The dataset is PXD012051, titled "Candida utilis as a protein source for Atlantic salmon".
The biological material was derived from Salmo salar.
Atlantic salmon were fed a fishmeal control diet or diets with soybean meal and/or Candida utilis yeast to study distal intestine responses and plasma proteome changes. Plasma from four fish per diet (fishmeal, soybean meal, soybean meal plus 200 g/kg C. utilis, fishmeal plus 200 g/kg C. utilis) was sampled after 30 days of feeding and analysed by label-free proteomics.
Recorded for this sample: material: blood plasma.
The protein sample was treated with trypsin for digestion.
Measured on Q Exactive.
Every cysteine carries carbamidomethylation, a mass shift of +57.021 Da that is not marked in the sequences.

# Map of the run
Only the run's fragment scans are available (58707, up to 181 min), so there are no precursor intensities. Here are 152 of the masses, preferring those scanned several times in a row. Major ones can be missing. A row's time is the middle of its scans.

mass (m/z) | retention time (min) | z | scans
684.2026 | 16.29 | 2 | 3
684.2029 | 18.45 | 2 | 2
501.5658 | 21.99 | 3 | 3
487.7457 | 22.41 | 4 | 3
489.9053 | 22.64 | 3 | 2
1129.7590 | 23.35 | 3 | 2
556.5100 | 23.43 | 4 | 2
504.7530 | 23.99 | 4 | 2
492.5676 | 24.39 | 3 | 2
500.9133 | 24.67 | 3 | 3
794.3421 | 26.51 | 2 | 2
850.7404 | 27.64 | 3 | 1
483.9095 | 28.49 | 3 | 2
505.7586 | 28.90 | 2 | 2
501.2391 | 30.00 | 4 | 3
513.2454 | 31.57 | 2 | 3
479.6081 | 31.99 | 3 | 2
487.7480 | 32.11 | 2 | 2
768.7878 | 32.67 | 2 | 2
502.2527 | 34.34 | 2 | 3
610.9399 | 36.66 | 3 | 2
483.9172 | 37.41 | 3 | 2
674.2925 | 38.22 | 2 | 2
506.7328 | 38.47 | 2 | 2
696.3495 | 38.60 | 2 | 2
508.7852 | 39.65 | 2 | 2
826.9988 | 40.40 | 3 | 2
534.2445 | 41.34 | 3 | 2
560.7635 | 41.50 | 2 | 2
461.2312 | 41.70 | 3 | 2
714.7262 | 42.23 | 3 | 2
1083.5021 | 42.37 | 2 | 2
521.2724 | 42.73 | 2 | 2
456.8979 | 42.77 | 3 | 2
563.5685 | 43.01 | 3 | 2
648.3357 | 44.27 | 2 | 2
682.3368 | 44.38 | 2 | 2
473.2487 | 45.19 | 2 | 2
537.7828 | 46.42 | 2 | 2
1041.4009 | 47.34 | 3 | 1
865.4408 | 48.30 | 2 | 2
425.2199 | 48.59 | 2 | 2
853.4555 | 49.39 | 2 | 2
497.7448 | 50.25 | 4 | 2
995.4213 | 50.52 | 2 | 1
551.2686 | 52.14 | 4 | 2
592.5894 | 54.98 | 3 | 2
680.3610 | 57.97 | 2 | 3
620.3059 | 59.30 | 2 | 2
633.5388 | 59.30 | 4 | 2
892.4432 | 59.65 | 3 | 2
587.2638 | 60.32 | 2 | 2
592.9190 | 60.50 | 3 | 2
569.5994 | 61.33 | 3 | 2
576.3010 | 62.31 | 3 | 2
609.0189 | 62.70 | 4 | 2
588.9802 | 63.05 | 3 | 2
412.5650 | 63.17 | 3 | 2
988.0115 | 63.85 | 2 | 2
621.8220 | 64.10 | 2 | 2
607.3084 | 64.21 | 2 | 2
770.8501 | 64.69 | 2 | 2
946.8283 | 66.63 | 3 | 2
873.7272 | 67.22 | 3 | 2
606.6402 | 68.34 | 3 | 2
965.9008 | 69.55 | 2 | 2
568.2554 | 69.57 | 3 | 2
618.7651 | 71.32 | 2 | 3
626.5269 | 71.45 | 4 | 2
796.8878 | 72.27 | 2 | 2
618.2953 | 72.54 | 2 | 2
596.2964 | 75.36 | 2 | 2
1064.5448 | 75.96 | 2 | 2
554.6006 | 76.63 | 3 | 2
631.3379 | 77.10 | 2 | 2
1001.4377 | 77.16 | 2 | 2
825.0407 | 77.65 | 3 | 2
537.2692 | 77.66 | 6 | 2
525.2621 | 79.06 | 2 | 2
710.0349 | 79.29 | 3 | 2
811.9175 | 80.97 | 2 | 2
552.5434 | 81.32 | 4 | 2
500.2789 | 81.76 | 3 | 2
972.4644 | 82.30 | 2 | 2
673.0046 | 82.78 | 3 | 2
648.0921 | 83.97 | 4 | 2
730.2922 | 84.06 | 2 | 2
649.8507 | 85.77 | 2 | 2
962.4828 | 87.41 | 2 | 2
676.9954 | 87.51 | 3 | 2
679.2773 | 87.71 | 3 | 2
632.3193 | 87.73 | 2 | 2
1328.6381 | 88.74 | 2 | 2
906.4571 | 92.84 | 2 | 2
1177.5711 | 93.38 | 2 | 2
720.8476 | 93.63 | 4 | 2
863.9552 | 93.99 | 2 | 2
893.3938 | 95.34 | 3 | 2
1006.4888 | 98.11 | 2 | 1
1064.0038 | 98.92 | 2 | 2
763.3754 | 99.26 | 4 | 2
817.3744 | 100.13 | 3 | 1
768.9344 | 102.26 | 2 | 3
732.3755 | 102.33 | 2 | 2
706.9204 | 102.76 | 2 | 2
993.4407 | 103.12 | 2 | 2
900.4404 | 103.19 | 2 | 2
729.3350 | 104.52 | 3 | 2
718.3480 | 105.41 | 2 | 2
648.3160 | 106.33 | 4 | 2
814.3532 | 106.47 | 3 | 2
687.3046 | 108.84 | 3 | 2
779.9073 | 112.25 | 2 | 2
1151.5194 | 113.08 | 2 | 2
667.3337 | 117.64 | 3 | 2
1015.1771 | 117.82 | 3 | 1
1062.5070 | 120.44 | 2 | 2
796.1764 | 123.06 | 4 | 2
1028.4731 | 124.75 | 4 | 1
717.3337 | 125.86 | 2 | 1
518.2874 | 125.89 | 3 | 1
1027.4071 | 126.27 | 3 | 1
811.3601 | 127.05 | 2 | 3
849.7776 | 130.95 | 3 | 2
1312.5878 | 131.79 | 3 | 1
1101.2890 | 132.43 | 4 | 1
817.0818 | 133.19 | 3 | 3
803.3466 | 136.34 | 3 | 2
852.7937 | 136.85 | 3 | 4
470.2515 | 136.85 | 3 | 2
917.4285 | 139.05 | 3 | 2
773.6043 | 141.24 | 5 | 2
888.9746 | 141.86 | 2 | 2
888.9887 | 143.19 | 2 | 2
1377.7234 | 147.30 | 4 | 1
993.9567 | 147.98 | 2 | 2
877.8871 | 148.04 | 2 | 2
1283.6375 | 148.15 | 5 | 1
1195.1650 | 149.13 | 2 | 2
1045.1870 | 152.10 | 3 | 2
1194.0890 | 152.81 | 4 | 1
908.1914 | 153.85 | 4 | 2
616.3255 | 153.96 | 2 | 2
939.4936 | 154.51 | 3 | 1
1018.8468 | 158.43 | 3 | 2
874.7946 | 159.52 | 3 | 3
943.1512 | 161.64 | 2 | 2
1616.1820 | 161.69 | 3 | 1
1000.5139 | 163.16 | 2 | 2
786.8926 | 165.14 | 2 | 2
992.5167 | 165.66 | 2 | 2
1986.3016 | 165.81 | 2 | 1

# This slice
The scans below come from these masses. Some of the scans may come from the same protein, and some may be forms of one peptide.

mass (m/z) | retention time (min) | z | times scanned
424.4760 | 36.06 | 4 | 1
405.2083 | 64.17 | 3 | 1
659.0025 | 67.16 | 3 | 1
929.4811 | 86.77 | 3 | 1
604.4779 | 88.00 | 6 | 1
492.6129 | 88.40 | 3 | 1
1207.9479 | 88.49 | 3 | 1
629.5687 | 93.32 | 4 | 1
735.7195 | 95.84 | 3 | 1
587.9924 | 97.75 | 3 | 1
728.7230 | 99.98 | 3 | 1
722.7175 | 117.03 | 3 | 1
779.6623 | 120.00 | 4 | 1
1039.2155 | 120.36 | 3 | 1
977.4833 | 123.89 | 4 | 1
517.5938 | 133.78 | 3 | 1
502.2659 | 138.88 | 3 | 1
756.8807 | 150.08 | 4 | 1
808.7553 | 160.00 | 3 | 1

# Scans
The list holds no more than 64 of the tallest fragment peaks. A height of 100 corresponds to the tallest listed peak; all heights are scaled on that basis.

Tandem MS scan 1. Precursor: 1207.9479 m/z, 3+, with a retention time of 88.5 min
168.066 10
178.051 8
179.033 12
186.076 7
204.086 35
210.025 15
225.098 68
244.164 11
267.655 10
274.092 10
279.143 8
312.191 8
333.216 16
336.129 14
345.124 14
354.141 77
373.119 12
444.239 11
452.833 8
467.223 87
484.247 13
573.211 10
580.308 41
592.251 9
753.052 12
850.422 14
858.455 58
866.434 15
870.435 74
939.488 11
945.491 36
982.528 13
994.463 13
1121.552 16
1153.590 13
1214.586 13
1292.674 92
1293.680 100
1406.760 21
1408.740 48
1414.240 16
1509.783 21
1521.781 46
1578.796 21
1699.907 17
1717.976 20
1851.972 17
Peak annotations: 225.098 -> b2+, 312.191 -> internal ITP, 336.129 -> b3-H2O+, 354.141 -> b3+, 467.223 -> b4+, 484.247 -> y4+, 580.308 -> b5+, 866.434 -> b8+, 982.528 -> y8+, 1214.586 -> b11+, 1293.680 -> y11-H2O+, 1408.740 -> y12+, 1414.240 -> y25++, 1509.783 -> y13+, 1521.781 -> y27++, 1851.972 -> y16+
Sequences that fit:
  SHELISQAQGYLEEGKTQITPLTDKIQEHAEK - 0.90

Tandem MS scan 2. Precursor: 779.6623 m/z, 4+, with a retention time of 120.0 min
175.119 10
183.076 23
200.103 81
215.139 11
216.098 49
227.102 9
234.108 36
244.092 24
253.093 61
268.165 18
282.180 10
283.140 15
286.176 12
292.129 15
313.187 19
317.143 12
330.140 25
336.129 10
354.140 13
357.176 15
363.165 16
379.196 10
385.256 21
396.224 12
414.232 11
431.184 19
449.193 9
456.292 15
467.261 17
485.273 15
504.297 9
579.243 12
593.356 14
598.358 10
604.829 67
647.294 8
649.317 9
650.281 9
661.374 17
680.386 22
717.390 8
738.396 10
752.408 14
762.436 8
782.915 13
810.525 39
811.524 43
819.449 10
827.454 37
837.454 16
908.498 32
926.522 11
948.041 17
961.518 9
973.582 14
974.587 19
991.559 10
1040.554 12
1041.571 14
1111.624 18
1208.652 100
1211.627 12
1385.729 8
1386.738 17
Peak annotations: 175.119 -> y1+, 282.180 -> internal LPA, 283.140 -> internal PAN, 357.176 -> internal LDQ, 385.256 -> y3+, 396.224 -> internal LPAN, 414.232 -> y7++, 456.292 -> y4+, 504.297 -> b5+, 593.356 -> y5+, 604.829 -> y11++, 661.374 -> y12++, 680.386 -> y6+, 738.396 -> b7+, 782.915 -> y14++, 819.449 -> b8-H2O+, 827.454 -> y7+, 837.454 -> b8+, 908.498 -> b9+, 926.522 -> y8+, 1040.554 -> y9+, 1208.652 -> y11+
Sequences that fit:
  GVPHLFSVALSDNTLDQLPANVFSHAPLR - 0.99

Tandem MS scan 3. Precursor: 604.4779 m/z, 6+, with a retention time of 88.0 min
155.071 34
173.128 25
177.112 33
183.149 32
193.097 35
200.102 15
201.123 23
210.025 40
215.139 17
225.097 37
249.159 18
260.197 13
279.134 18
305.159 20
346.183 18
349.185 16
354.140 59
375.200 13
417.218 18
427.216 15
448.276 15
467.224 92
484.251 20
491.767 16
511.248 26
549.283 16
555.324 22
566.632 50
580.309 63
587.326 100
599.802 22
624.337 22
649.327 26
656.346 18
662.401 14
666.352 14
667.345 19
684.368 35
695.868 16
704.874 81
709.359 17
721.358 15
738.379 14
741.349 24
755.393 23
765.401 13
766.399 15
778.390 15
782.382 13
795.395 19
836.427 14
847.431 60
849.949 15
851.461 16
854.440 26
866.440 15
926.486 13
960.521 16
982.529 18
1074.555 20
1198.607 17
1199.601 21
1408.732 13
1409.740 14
The same neutral mass as scan 1, in a different charge state and at about the same time. Recurring here: that scan's b2+, b3+, b4+, b5+, b8+, y4+, y8+ and y12+.
Peak annotations: 173.128 -> internal IS-CO, 200.102 -> internal QA, 201.123 -> internal IS, 215.139 -> internal IT, 225.097 -> b2+, 354.140 -> b3+, 427.216 -> internal PLTD, 467.224 -> b4+, 484.251 -> y4+, 491.767 -> y8++, 549.283 -> y9++, 580.309 -> b5+, 599.802 -> y10++, 649.327 -> b6-H2O+, 656.346 -> y11++, 667.345 -> b6+, 695.868 -> y12-H2O++, 704.874 -> y12++, 741.349 -> y6+, 755.393 -> y13++, 795.395 -> b7+, 836.427 -> y7-H2O+, 854.440 -> y7+, 866.440 -> b8+, 926.486 -> y16++, 982.529 -> y8+, 1074.555 -> y19-H2O++, 1198.607 -> y10+, 1199.601 -> y10+ 13C, 1408.732 -> y12+, 1409.740 -> y12+ 13C
Sequences that fit:
  SHELISQAQGYLEEGKTQITPLTDKIQEHAEK - 0.99

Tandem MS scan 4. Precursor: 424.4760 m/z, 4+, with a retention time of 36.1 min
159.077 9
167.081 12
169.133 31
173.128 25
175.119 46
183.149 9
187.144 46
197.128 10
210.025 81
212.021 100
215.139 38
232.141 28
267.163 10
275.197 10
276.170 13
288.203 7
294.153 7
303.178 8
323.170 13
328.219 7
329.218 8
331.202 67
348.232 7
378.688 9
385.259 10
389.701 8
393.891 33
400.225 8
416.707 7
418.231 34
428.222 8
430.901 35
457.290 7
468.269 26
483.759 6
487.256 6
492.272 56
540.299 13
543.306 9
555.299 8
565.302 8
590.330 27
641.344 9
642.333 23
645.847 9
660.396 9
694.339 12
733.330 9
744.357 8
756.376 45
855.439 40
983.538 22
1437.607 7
Peak annotations: 175.119 -> y1+, 232.141 -> y2+, 294.153 -> internal HVG, 378.688 -> y7++, 393.891 -> y11+++, 428.222 -> y8++, 468.269 -> y4+, 483.759 -> y9-NH3++, 492.272 -> y9++, 555.299 -> y5+, 590.330 -> y11++, 642.333 -> y6+, 645.847 -> y12-H2O++, 694.339 -> b7-H2O+, 756.376 -> y7+, 855.439 -> y8+, 983.538 -> y9+
Sequences that fit:
  DGTLEPVKVNSSHVGR - 0.99

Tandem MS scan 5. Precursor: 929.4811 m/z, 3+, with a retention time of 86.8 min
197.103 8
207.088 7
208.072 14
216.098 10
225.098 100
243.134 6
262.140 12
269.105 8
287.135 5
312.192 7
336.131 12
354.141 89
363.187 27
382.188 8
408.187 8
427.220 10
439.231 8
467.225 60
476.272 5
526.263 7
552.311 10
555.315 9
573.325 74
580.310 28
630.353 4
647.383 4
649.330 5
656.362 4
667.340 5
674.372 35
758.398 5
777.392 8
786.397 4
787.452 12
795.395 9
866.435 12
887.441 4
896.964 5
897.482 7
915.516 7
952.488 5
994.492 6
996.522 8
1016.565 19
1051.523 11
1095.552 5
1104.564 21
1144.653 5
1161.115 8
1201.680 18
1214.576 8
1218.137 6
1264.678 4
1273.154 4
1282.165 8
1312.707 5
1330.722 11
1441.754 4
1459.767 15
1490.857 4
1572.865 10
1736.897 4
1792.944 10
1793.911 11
Relative to scan 1, this peptide measures about 835.40 Da lighter. The peaks in common include that scan's b2+, b3+, b4+, b5+, b8+ and b11+. Shifted by that mass, divided by the ion's charge: scan 1's y12+ to 573.325 (y5+ here), y13+ to 674.372 (y6+ here), y16+ to 1016.565 (y9+ here), y25++ to 996.522 (y18++ here).
Peak annotations: 197.103 -> a2+, 207.088 -> b2-H2O+, 216.098 -> internal SQ, 225.098 -> b2+, 243.134 -> internal EL, 262.140 -> y2+, 287.135 -> internal SQA, 312.192 -> internal ITP, 336.131 -> b3-H2O+, 354.141 -> b3+, 363.187 -> y3+, 427.220 -> internal PLTD, 439.231 -> a4+, 467.225 -> b4+, 476.272 -> y4+, 526.263 -> b10++, 552.311 -> a5+, 555.315 -> y5-H2O+, 573.325 -> y5+, 580.310 -> b5+, 649.330 -> b6-H2O+, 656.362 -> y6-H2O+, 667.340 -> b6+, 674.372 -> y6+, 777.392 -> b7-H2O+, 787.452 -> y7+, 795.395 -> b7+, 866.435 -> b8+, 896.964 -> y16++, 915.516 -> y8+, 952.488 -> y17-NH3++, 994.492 -> b9+, 996.522 -> y18++, 1016.565 -> y9+, 1051.523 -> b10+, 1095.552 -> y20-NH3++, 1144.653 -> y10+, 1201.680 -> y11+, 1214.576 -> b11+, 1273.154 -> y23-NH3++, 1312.707 -> y12-H2O+, 1330.722 -> y12+, 1441.754 -> y13-H2O+, 1459.767 -> y13+, 1572.865 -> y14+, 1792.944 -> y16+
Sequences that fit:
  SHELISQAQGYLEEGKTQITPLTDK - 0.99

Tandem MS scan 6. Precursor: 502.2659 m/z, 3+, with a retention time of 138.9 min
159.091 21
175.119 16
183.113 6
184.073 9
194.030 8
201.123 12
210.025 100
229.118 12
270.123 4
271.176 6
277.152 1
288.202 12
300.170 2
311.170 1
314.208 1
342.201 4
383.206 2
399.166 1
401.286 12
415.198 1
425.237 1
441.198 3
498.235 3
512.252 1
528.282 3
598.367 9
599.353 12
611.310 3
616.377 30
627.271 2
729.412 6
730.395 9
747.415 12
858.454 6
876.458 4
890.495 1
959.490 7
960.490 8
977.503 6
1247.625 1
Peak annotations: 159.091 -> imm(W), 175.119 -> y1+, 201.123 -> a2+, 229.118 -> b2+, 271.176 -> y2-NH3+, 288.202 -> y2+, 300.170 -> internal IW, 314.208 -> a3+, 342.201 -> b3+, 401.286 -> y3+, 415.198 -> internal DIW, 528.282 -> b4+, 598.367 -> y5-H2O+, 599.353 -> y5-NH3+, 616.377 -> y5+, 729.412 -> y6-H2O+, 730.395 -> y6-NH3+, 747.415 -> y6+, 858.454 -> y7-H2O+, 876.458 -> y7+, 959.490 -> y8-H2O+, 960.490 -> y8-H2O+ 13C, 977.503 -> y8+
Sequences that fit:
  LDIWTEMNTLLR - 0.99

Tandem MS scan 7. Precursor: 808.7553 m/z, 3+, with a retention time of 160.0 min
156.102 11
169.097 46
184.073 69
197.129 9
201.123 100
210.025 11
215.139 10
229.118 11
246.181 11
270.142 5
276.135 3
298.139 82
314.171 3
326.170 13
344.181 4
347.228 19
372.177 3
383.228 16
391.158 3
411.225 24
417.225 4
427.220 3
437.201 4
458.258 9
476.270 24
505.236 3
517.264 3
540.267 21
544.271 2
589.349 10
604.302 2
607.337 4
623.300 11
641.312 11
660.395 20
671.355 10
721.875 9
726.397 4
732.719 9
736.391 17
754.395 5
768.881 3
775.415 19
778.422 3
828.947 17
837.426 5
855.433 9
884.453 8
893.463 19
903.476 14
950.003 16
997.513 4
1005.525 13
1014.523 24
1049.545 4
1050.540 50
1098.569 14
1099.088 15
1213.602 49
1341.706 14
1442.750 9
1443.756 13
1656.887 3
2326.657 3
Peak annotations: 169.097 -> internal PA, 197.129 -> internal TL-H2O, 201.123 -> a2+, 215.139 -> internal TL, 229.118 -> b2+, 246.181 -> y2+, 276.135 -> internal FQ, 298.139 -> internal PAE, 314.171 -> internal AEI, 326.170 -> b3+, 344.181 -> internal IET, 347.228 -> y3+, 372.177 -> internal EIE, 391.158 -> internal FQD, 411.225 -> internal IPAE, 458.258 -> y4-H2O+, 476.270 -> y4+, 517.264 -> y9-NH3++, 540.267 -> internal PAEIE, 589.349 -> y5+, 641.312 -> internal PAEIET, 660.395 -> y6+, 671.355 -> y11++, 721.875 -> y12++, 732.719 -> y19+++, 775.415 -> y7+, 778.422 -> y13++, 828.947 -> y14++, 884.453 -> y15-H2O++, 893.463 -> y15++, 903.476 -> y8+, 950.003 -> y16++, 1005.525 -> y17-H2O++, 1014.523 -> y17++, 1050.540 -> y9+, 1098.569 -> y19++, 1213.602 -> y10+, 1341.706 -> y11+, 1442.750 -> y12+, 1443.756 -> y12+ 13C, 1656.887 -> y14+
Sequences that fit:
  DIPAEIETLTKYFQDAIETVK - 0.99

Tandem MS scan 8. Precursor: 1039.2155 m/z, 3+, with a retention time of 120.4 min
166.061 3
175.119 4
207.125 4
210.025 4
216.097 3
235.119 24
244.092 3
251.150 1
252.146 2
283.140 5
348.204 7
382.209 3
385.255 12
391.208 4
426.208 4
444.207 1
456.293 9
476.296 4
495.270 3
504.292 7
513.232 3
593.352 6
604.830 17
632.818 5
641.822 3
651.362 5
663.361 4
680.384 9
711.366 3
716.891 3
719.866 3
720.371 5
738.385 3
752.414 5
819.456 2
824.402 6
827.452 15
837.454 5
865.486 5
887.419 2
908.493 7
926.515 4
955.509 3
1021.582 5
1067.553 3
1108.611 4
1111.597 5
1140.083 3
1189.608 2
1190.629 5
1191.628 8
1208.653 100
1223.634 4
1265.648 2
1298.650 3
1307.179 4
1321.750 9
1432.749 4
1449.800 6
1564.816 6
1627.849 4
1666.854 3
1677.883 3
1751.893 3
The same neutral mass as scan 2, at another charge and at about the same time. Shared peaks include scan 2's y3+, y4+, y5+, y6+, y7+, y8+, y11+ and y11++.
Peak annotations: 175.119 -> y1+, 207.125 -> internal PH-CO, 216.097 -> internal NT, 235.119 -> internal PH, 244.092 -> internal DQ, 251.150 -> internal HL, 283.140 -> internal PAN, 348.204 -> internal PHL, 382.209 -> internal PANV, 385.255 -> y3+, 391.208 -> b4+, 444.207 -> internal DNTL, 456.293 -> y4+, 476.296 -> a5+, 495.270 -> internal PHLF, 504.292 -> b5+, 593.352 -> y5+, 604.830 -> y11++, 651.362 -> b6+, 663.361 -> y6-NH3+, 680.384 -> y6+, 711.366 -> b14-NH3++, 716.891 -> y13-NH3++, 719.866 -> b14++, 720.371 -> b7-H2O+, 738.385 -> b7+, 819.456 -> b8-H2O+, 827.452 -> y7+, 837.454 -> b8+, 908.493 -> b9+, 926.515 -> y8+, 1021.582 -> b10+, 1108.611 -> b11+, 1111.597 -> y10+, 1140.083 -> y21++, 1189.608 -> y22++, 1190.629 -> y11-H2O+, 1191.628 -> y11-NH3+, 1208.653 -> y11+, 1223.634 -> b12+, 1321.750 -> y12+, 1432.749 -> y13-NH3+, 1449.800 -> y13+, 1564.816 -> y14+, 1666.854 -> b16+, 1677.883 -> y15+
Sequences that fit:
  GVPHLFSVALSDNTLDQLPANVFSHAPLR - 0.99

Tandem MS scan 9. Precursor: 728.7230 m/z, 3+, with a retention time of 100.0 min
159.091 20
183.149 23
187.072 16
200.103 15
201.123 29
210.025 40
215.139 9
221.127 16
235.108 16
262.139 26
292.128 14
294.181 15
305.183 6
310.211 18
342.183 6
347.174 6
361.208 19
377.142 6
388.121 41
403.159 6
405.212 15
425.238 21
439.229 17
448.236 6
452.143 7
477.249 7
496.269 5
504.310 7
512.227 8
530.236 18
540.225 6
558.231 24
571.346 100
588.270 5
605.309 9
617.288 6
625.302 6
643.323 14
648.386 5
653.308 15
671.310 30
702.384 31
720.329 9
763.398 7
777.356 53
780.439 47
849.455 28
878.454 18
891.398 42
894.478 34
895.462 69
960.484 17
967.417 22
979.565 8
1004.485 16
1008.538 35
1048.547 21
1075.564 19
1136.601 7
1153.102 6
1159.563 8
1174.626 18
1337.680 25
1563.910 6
Peak annotations: 262.139 -> y2+, 310.211 -> internal PLV, 342.183 -> internal MPL, 347.174 -> internal AQF, 361.208 -> y3+, 425.238 -> y7++, 439.229 -> b8-H2O++, 448.236 -> b8++, 496.269 -> b9-NH3++, 571.346 -> y5+, 648.386 -> b6-NH3+, 702.384 -> y6+, 763.398 -> b7-NH3+, 780.439 -> b7+, 849.455 -> y7+, 895.462 -> b8+, 960.484 -> y8-NH3+, 1008.538 -> b9+, 1048.547 -> y9+, 1136.601 -> b10+, 1159.563 -> y10-NH3+
Sequences that fit:
  QVRPIADN[Deamidated]LQAQFMPLVDK - 0.95

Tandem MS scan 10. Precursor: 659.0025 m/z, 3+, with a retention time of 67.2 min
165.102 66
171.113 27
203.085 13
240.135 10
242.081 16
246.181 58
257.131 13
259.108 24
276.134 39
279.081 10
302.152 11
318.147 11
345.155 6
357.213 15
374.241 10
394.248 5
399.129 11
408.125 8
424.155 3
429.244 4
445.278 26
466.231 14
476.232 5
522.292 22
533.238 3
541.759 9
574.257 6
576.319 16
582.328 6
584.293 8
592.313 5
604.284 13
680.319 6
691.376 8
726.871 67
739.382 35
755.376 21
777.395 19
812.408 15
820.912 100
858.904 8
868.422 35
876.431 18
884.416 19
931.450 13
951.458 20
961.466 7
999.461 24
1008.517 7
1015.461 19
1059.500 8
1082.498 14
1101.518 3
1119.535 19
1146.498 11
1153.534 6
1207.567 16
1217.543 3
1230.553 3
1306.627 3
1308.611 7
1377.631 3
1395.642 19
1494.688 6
Peak annotations: none
Sequences that fit: unknown

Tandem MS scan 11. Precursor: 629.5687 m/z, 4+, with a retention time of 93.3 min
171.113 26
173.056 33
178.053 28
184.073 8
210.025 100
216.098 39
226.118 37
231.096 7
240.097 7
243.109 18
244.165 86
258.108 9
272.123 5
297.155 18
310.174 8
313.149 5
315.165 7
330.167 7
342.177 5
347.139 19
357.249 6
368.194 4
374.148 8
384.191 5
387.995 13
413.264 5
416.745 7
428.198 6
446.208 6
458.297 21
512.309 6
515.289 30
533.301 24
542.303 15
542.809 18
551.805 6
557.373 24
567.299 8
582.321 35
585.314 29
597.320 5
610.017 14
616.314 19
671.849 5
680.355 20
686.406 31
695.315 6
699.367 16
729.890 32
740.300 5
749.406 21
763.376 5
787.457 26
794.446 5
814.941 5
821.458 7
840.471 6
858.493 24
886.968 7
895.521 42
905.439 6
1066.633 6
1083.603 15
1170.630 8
Peak annotations: 171.113 -> b2+, 244.165 -> y2+, 297.155 -> internal PQA, 313.149 -> internal SPQ, 315.165 -> internal VSQ, 330.167 -> internal TEV, 342.177 -> internal NQV, 347.139 -> internal SQM, 357.249 -> y3+, 368.194 -> b4-H2O+, 374.148 -> internal QMN, 446.208 -> internal VSQM, 458.297 -> y4+, 533.301 -> y10-H2O++, 542.303 -> y10++, 542.809 -> y10++ 13C, 616.314 -> b6+, 686.406 -> y6+, 787.457 -> y7+, 840.471 -> y8-H2O+, 858.493 -> y8+, 1083.603 -> y10+, 1170.630 -> y11+
Sequences that fit:
  AVSQMVEQMNQVSPQATEVTLPK - 0.99

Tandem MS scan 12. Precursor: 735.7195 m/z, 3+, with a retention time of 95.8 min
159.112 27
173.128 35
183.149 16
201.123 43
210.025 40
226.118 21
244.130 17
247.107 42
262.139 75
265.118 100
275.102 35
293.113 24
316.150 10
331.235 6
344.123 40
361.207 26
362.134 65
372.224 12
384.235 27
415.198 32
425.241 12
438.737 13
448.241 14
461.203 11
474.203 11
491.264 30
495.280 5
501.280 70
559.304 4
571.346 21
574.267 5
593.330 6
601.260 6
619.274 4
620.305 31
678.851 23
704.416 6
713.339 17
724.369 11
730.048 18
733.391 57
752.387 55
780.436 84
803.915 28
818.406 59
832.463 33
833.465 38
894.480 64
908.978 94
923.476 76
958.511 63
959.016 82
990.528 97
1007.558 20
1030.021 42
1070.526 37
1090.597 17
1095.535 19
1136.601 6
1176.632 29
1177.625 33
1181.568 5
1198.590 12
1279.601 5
Peak annotations: none
Sequences that fit: unassigned

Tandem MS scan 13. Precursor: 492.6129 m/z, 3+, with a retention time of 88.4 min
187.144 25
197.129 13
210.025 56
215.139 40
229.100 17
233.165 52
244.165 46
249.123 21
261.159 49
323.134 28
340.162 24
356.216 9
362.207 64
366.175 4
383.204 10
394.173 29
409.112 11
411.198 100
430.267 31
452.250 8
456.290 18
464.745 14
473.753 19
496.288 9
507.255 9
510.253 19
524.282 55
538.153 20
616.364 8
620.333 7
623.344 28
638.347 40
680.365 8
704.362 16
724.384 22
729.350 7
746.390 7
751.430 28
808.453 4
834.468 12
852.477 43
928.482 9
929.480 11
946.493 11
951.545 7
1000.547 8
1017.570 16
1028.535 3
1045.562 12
Peak annotations: none
Sequences that fit: none found

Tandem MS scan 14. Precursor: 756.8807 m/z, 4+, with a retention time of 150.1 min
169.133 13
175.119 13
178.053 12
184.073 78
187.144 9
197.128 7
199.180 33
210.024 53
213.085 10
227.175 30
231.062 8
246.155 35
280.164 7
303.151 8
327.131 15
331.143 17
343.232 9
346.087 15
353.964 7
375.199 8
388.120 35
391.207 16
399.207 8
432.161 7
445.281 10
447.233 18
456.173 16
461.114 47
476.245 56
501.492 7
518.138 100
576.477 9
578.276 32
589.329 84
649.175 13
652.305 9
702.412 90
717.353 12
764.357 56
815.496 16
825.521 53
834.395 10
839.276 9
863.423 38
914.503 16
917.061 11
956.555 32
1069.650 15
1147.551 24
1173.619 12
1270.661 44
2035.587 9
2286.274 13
Peak annotations: 175.119 -> y1+, 246.155 -> y2+, 327.131 -> internal PDN, 331.143 -> internal LCG, 375.199 -> y3+, 456.173 -> internal PDNE, 476.245 -> y4+, 589.329 -> y5+, 702.412 -> y6+, 815.496 -> y7+, 1147.551 -> b11+, 1173.619 -> y10+, 1270.661 -> y11+
Sequences that fit:
  IGLSELFDSANLCGLYPDNELLLTEAR with an M+1 precursor - 0.85

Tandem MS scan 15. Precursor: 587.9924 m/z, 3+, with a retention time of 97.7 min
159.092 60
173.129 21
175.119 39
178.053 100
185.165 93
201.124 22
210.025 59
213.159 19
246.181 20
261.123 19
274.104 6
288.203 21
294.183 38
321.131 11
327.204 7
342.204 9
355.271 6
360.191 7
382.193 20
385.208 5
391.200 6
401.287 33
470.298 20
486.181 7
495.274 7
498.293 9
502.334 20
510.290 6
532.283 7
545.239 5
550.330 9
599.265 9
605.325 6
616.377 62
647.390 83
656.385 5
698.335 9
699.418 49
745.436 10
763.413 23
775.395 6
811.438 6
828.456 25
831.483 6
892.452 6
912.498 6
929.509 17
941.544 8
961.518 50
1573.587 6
Relative to scan 6, the neutral mass is about 257.18 Da heavier. Shared peaks include that scan's y1+, y2+, y3+ and y5+.
Peak annotations: 159.092 -> imm(W), 175.119 -> y1+, 288.203 -> y2+, 342.204 -> internal LDI, 355.271 -> b3+, 401.287 -> y3+, 470.298 -> b4+, 502.334 -> y4+, 616.377 -> y5+, 699.418 -> y6-CH4SO+, 763.413 -> y6+, 828.456 -> y7-CH4SO+, 892.452 -> y7+, 929.509 -> y8-CH4SO+
Sequences that fit:
  IKLDIWTEM[Oxidation]NTLLR - 0.99

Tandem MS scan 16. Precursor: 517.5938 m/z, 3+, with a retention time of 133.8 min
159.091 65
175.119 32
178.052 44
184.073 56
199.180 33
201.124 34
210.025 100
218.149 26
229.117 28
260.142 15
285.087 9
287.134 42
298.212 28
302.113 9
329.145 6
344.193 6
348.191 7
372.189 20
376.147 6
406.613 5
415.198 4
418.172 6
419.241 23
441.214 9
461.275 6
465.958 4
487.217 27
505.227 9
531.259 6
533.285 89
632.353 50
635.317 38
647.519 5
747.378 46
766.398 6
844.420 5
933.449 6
Peak annotations: 159.091 -> imm(W), 175.119 -> y1+, 201.124 -> internal LD-CO, 229.117 -> internal LD, 302.113 -> internal WD, 329.145 -> internal DVN, 372.189 -> b3-H2O+, 415.198 -> internal DIW, 419.241 -> y3+, 487.217 -> b4-H2O+, 505.227 -> b4+, 533.285 -> y4+, 632.353 -> y5+, 747.378 -> y6+, 933.449 -> y7+
Sequences that fit:
  EFLDIWDVNMLR - 0.99

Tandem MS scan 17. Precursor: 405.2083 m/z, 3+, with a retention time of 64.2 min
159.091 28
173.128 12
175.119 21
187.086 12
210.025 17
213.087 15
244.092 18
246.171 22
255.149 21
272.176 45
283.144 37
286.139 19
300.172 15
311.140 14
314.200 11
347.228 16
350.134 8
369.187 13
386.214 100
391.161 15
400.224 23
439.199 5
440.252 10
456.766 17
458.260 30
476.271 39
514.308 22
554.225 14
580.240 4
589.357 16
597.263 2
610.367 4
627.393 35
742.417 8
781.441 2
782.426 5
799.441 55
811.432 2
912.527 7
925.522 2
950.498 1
Against scan 7, this peptide measures about 1210.64 Da lighter. The peaks in common include scan 7's y3+, y4+ and y5+.
Peak annotations: 283.144 -> a2+, 311.140 -> b2+, 347.228 -> y3+, 391.161 -> internal FQD, 439.199 -> b3+, 458.260 -> y4-H2O+, 476.271 -> y4+, 554.225 -> b4+, 589.357 -> y5+
Sequences that fit:
  YFQDAIETVK - 0.99

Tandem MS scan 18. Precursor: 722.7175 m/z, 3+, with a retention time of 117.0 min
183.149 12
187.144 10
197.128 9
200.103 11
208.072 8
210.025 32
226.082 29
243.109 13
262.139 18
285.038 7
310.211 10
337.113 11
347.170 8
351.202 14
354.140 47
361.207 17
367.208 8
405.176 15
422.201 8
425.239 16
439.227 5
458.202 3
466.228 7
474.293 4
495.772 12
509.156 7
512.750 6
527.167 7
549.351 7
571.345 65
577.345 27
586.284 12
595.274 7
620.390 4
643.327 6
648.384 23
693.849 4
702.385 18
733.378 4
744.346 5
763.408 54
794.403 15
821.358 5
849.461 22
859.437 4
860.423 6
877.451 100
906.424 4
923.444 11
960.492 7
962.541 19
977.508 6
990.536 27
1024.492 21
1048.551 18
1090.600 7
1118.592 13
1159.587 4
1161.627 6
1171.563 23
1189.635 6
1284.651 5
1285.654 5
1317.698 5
Compared with scan 9, the neutral mass is about 18.02 Da lighter. Shared peaks include scan 9's y2+, y3+, y5+, y6+, y7+ and y9+. Shifted by that mass, divided by the ion's charge: that scan's b8+ to 877.451, b8++ to 439.227, b9+ to 990.536, b10+ to 1118.592.
Peak annotations: 200.103 -> internal QA, 262.139 -> y2+, 310.211 -> internal PLV, 347.170 -> internal AQF, 361.207 -> y3+, 367.208 -> b3+, 425.239 -> internal PLVD, 439.227 -> b8++, 474.293 -> y4+, 495.772 -> b9++, 549.351 -> a5+, 571.345 -> y5+, 577.345 -> b5+, 620.390 -> a6+, 648.384 -> b6+, 693.849 -> y12-NH3++, 702.385 -> y6+, 763.408 -> b7+, 849.461 -> y7+, 859.437 -> b8-H2O+, 860.423 -> b8-NH3+, 877.451 -> b8+, 960.492 -> y8-NH3+, 962.541 -> a9+, 977.508 -> y8+, 990.536 -> b9+, 1048.551 -> y9+, 1090.600 -> a10+, 1118.592 -> b10+, 1159.587 -> y10-NH3+, 1189.635 -> b11+, 1317.698 -> b12+
Sequences that fit:
  [Gln->pyro-Glu]-QVRPIADNLQAQFMPLVDK - 0.99

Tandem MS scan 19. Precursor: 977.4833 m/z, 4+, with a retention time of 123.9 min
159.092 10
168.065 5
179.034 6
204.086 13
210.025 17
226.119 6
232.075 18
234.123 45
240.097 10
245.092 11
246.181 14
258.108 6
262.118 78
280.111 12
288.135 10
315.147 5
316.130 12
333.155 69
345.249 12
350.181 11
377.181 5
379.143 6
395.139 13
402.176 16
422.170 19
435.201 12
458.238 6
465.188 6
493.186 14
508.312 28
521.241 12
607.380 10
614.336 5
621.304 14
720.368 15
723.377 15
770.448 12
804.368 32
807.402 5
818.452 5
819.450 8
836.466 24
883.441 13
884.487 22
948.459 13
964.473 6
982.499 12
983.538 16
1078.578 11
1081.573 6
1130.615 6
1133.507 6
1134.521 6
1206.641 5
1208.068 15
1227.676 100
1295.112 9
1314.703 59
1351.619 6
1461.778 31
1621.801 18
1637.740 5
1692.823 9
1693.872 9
Peak annotations: 159.092 -> imm(W), 422.170 -> y3+, 521.241 -> y4+, 723.377 -> b7+, 804.368 -> y6+, 818.452 -> b8-H2O+, 819.450 -> b8-NH3+, 836.466 -> b8+, 1078.578 -> b10+, 1133.507 -> y9+, 1206.641 -> b11+, 1351.619 -> y11+, 1693.872 -> b30++
Sequences that fit:
  LGHISNTLLEQLSSPQTSNHLWVAFSQNPWVCDK - 0.90

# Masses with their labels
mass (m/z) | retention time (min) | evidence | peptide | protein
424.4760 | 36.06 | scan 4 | DGTLEPVKVNSSHVGR | F13A
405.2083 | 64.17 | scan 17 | YFQDAIETVK | AFP4
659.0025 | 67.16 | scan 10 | unknown | -
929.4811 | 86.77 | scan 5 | SHELISQAQGYLEEGKTQITPLTDK | AFP4
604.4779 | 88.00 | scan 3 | SHELISQAQGYLEEGKTQITPLTDKIQEHAEK | AFP4
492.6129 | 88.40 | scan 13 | unknown | -
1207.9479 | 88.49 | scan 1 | SHELISQAQGYLEEGKTQITPLTDKIQEHAEK | AFP4
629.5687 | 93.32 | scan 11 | AVSQMVEQMNQVSPQATEVTLPK | Plasma protease C1 inhibitor isoform X1 (A0ABM3F5N5)
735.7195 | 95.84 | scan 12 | unknown | -
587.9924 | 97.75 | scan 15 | IKLDIWTEM[Oxidation]NTLLR | Plasma protease C1 inhibitor isoform X1 (A0ABM3F5N5)
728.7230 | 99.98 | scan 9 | QVRPIADN[Deamidated]LQAQFMPLVDK | AFP4
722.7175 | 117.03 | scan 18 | [Gln->pyro-Glu]-QVRPIADNLQAQFMPLVDK | AFP4
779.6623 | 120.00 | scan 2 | GVPHLFSVALSDNTLDQLPANVFSHAPLR | Leucine-rich alpha-2-glycoprotein isoform X1 (A0A1S3M888)
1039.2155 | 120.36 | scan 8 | GVPHLFSVALSDNTLDQLPANVFSHAPLR | Leucine-rich alpha-2-glycoprotein isoform X1 (A0A1S3M888)
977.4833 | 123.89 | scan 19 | LGHISNTLLEQLSSPQTSNHLWVAFSQNPWVCDK | Leucine-rich alpha-2-glycoprotein isoform X1 (A0A1S3M888)
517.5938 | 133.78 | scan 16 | EFLDIWDVNMLR | F13A
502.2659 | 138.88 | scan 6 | LDIWTEMNTLLR | Plasma protease C1 inhibitor isoform X1 (A0ABM3F5N5)
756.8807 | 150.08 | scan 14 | IGLSELFDSANLCGLYPDNELLLTEAR with an M+1 precursor | Plasma protease C1 inhibitor isoform X1 (A0ABM3F5N5)
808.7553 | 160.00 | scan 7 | DIPAEIETLTKYFQDAIETVK | AFP4

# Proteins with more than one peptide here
- Scans 1, 3, 5, 7, 9, 17 and 18: 5 peptides of Type-4 ice-structuring protein LS-12 (AFP4, B5XDA4). These scans cover residues 26-78 and 93-111 of its 145 residues.
- Scans 2, 8 and 19: 2 peptides of Leucine-rich alpha-2-glycoprotein isoform X1 (LOC106571173, A0A1S3M888). These scans cover residues 146-174 and 303-336 of its 381 residues.
- Scans 4 and 16: 2 peptides of protein-glutamine gamma-glutamyltransferase (F13A, C0H9Z9). These scans cover residues 52-63 and 456-471 of its 732 residues.
- Scans 6, 11, 14 and 15: 4 peptides of Plasma protease C1 inhibitor isoform X1 (LOC106609962, A0ABM3F5N5). These scans cover residues 492-528 and 530-556 of its 612 residues.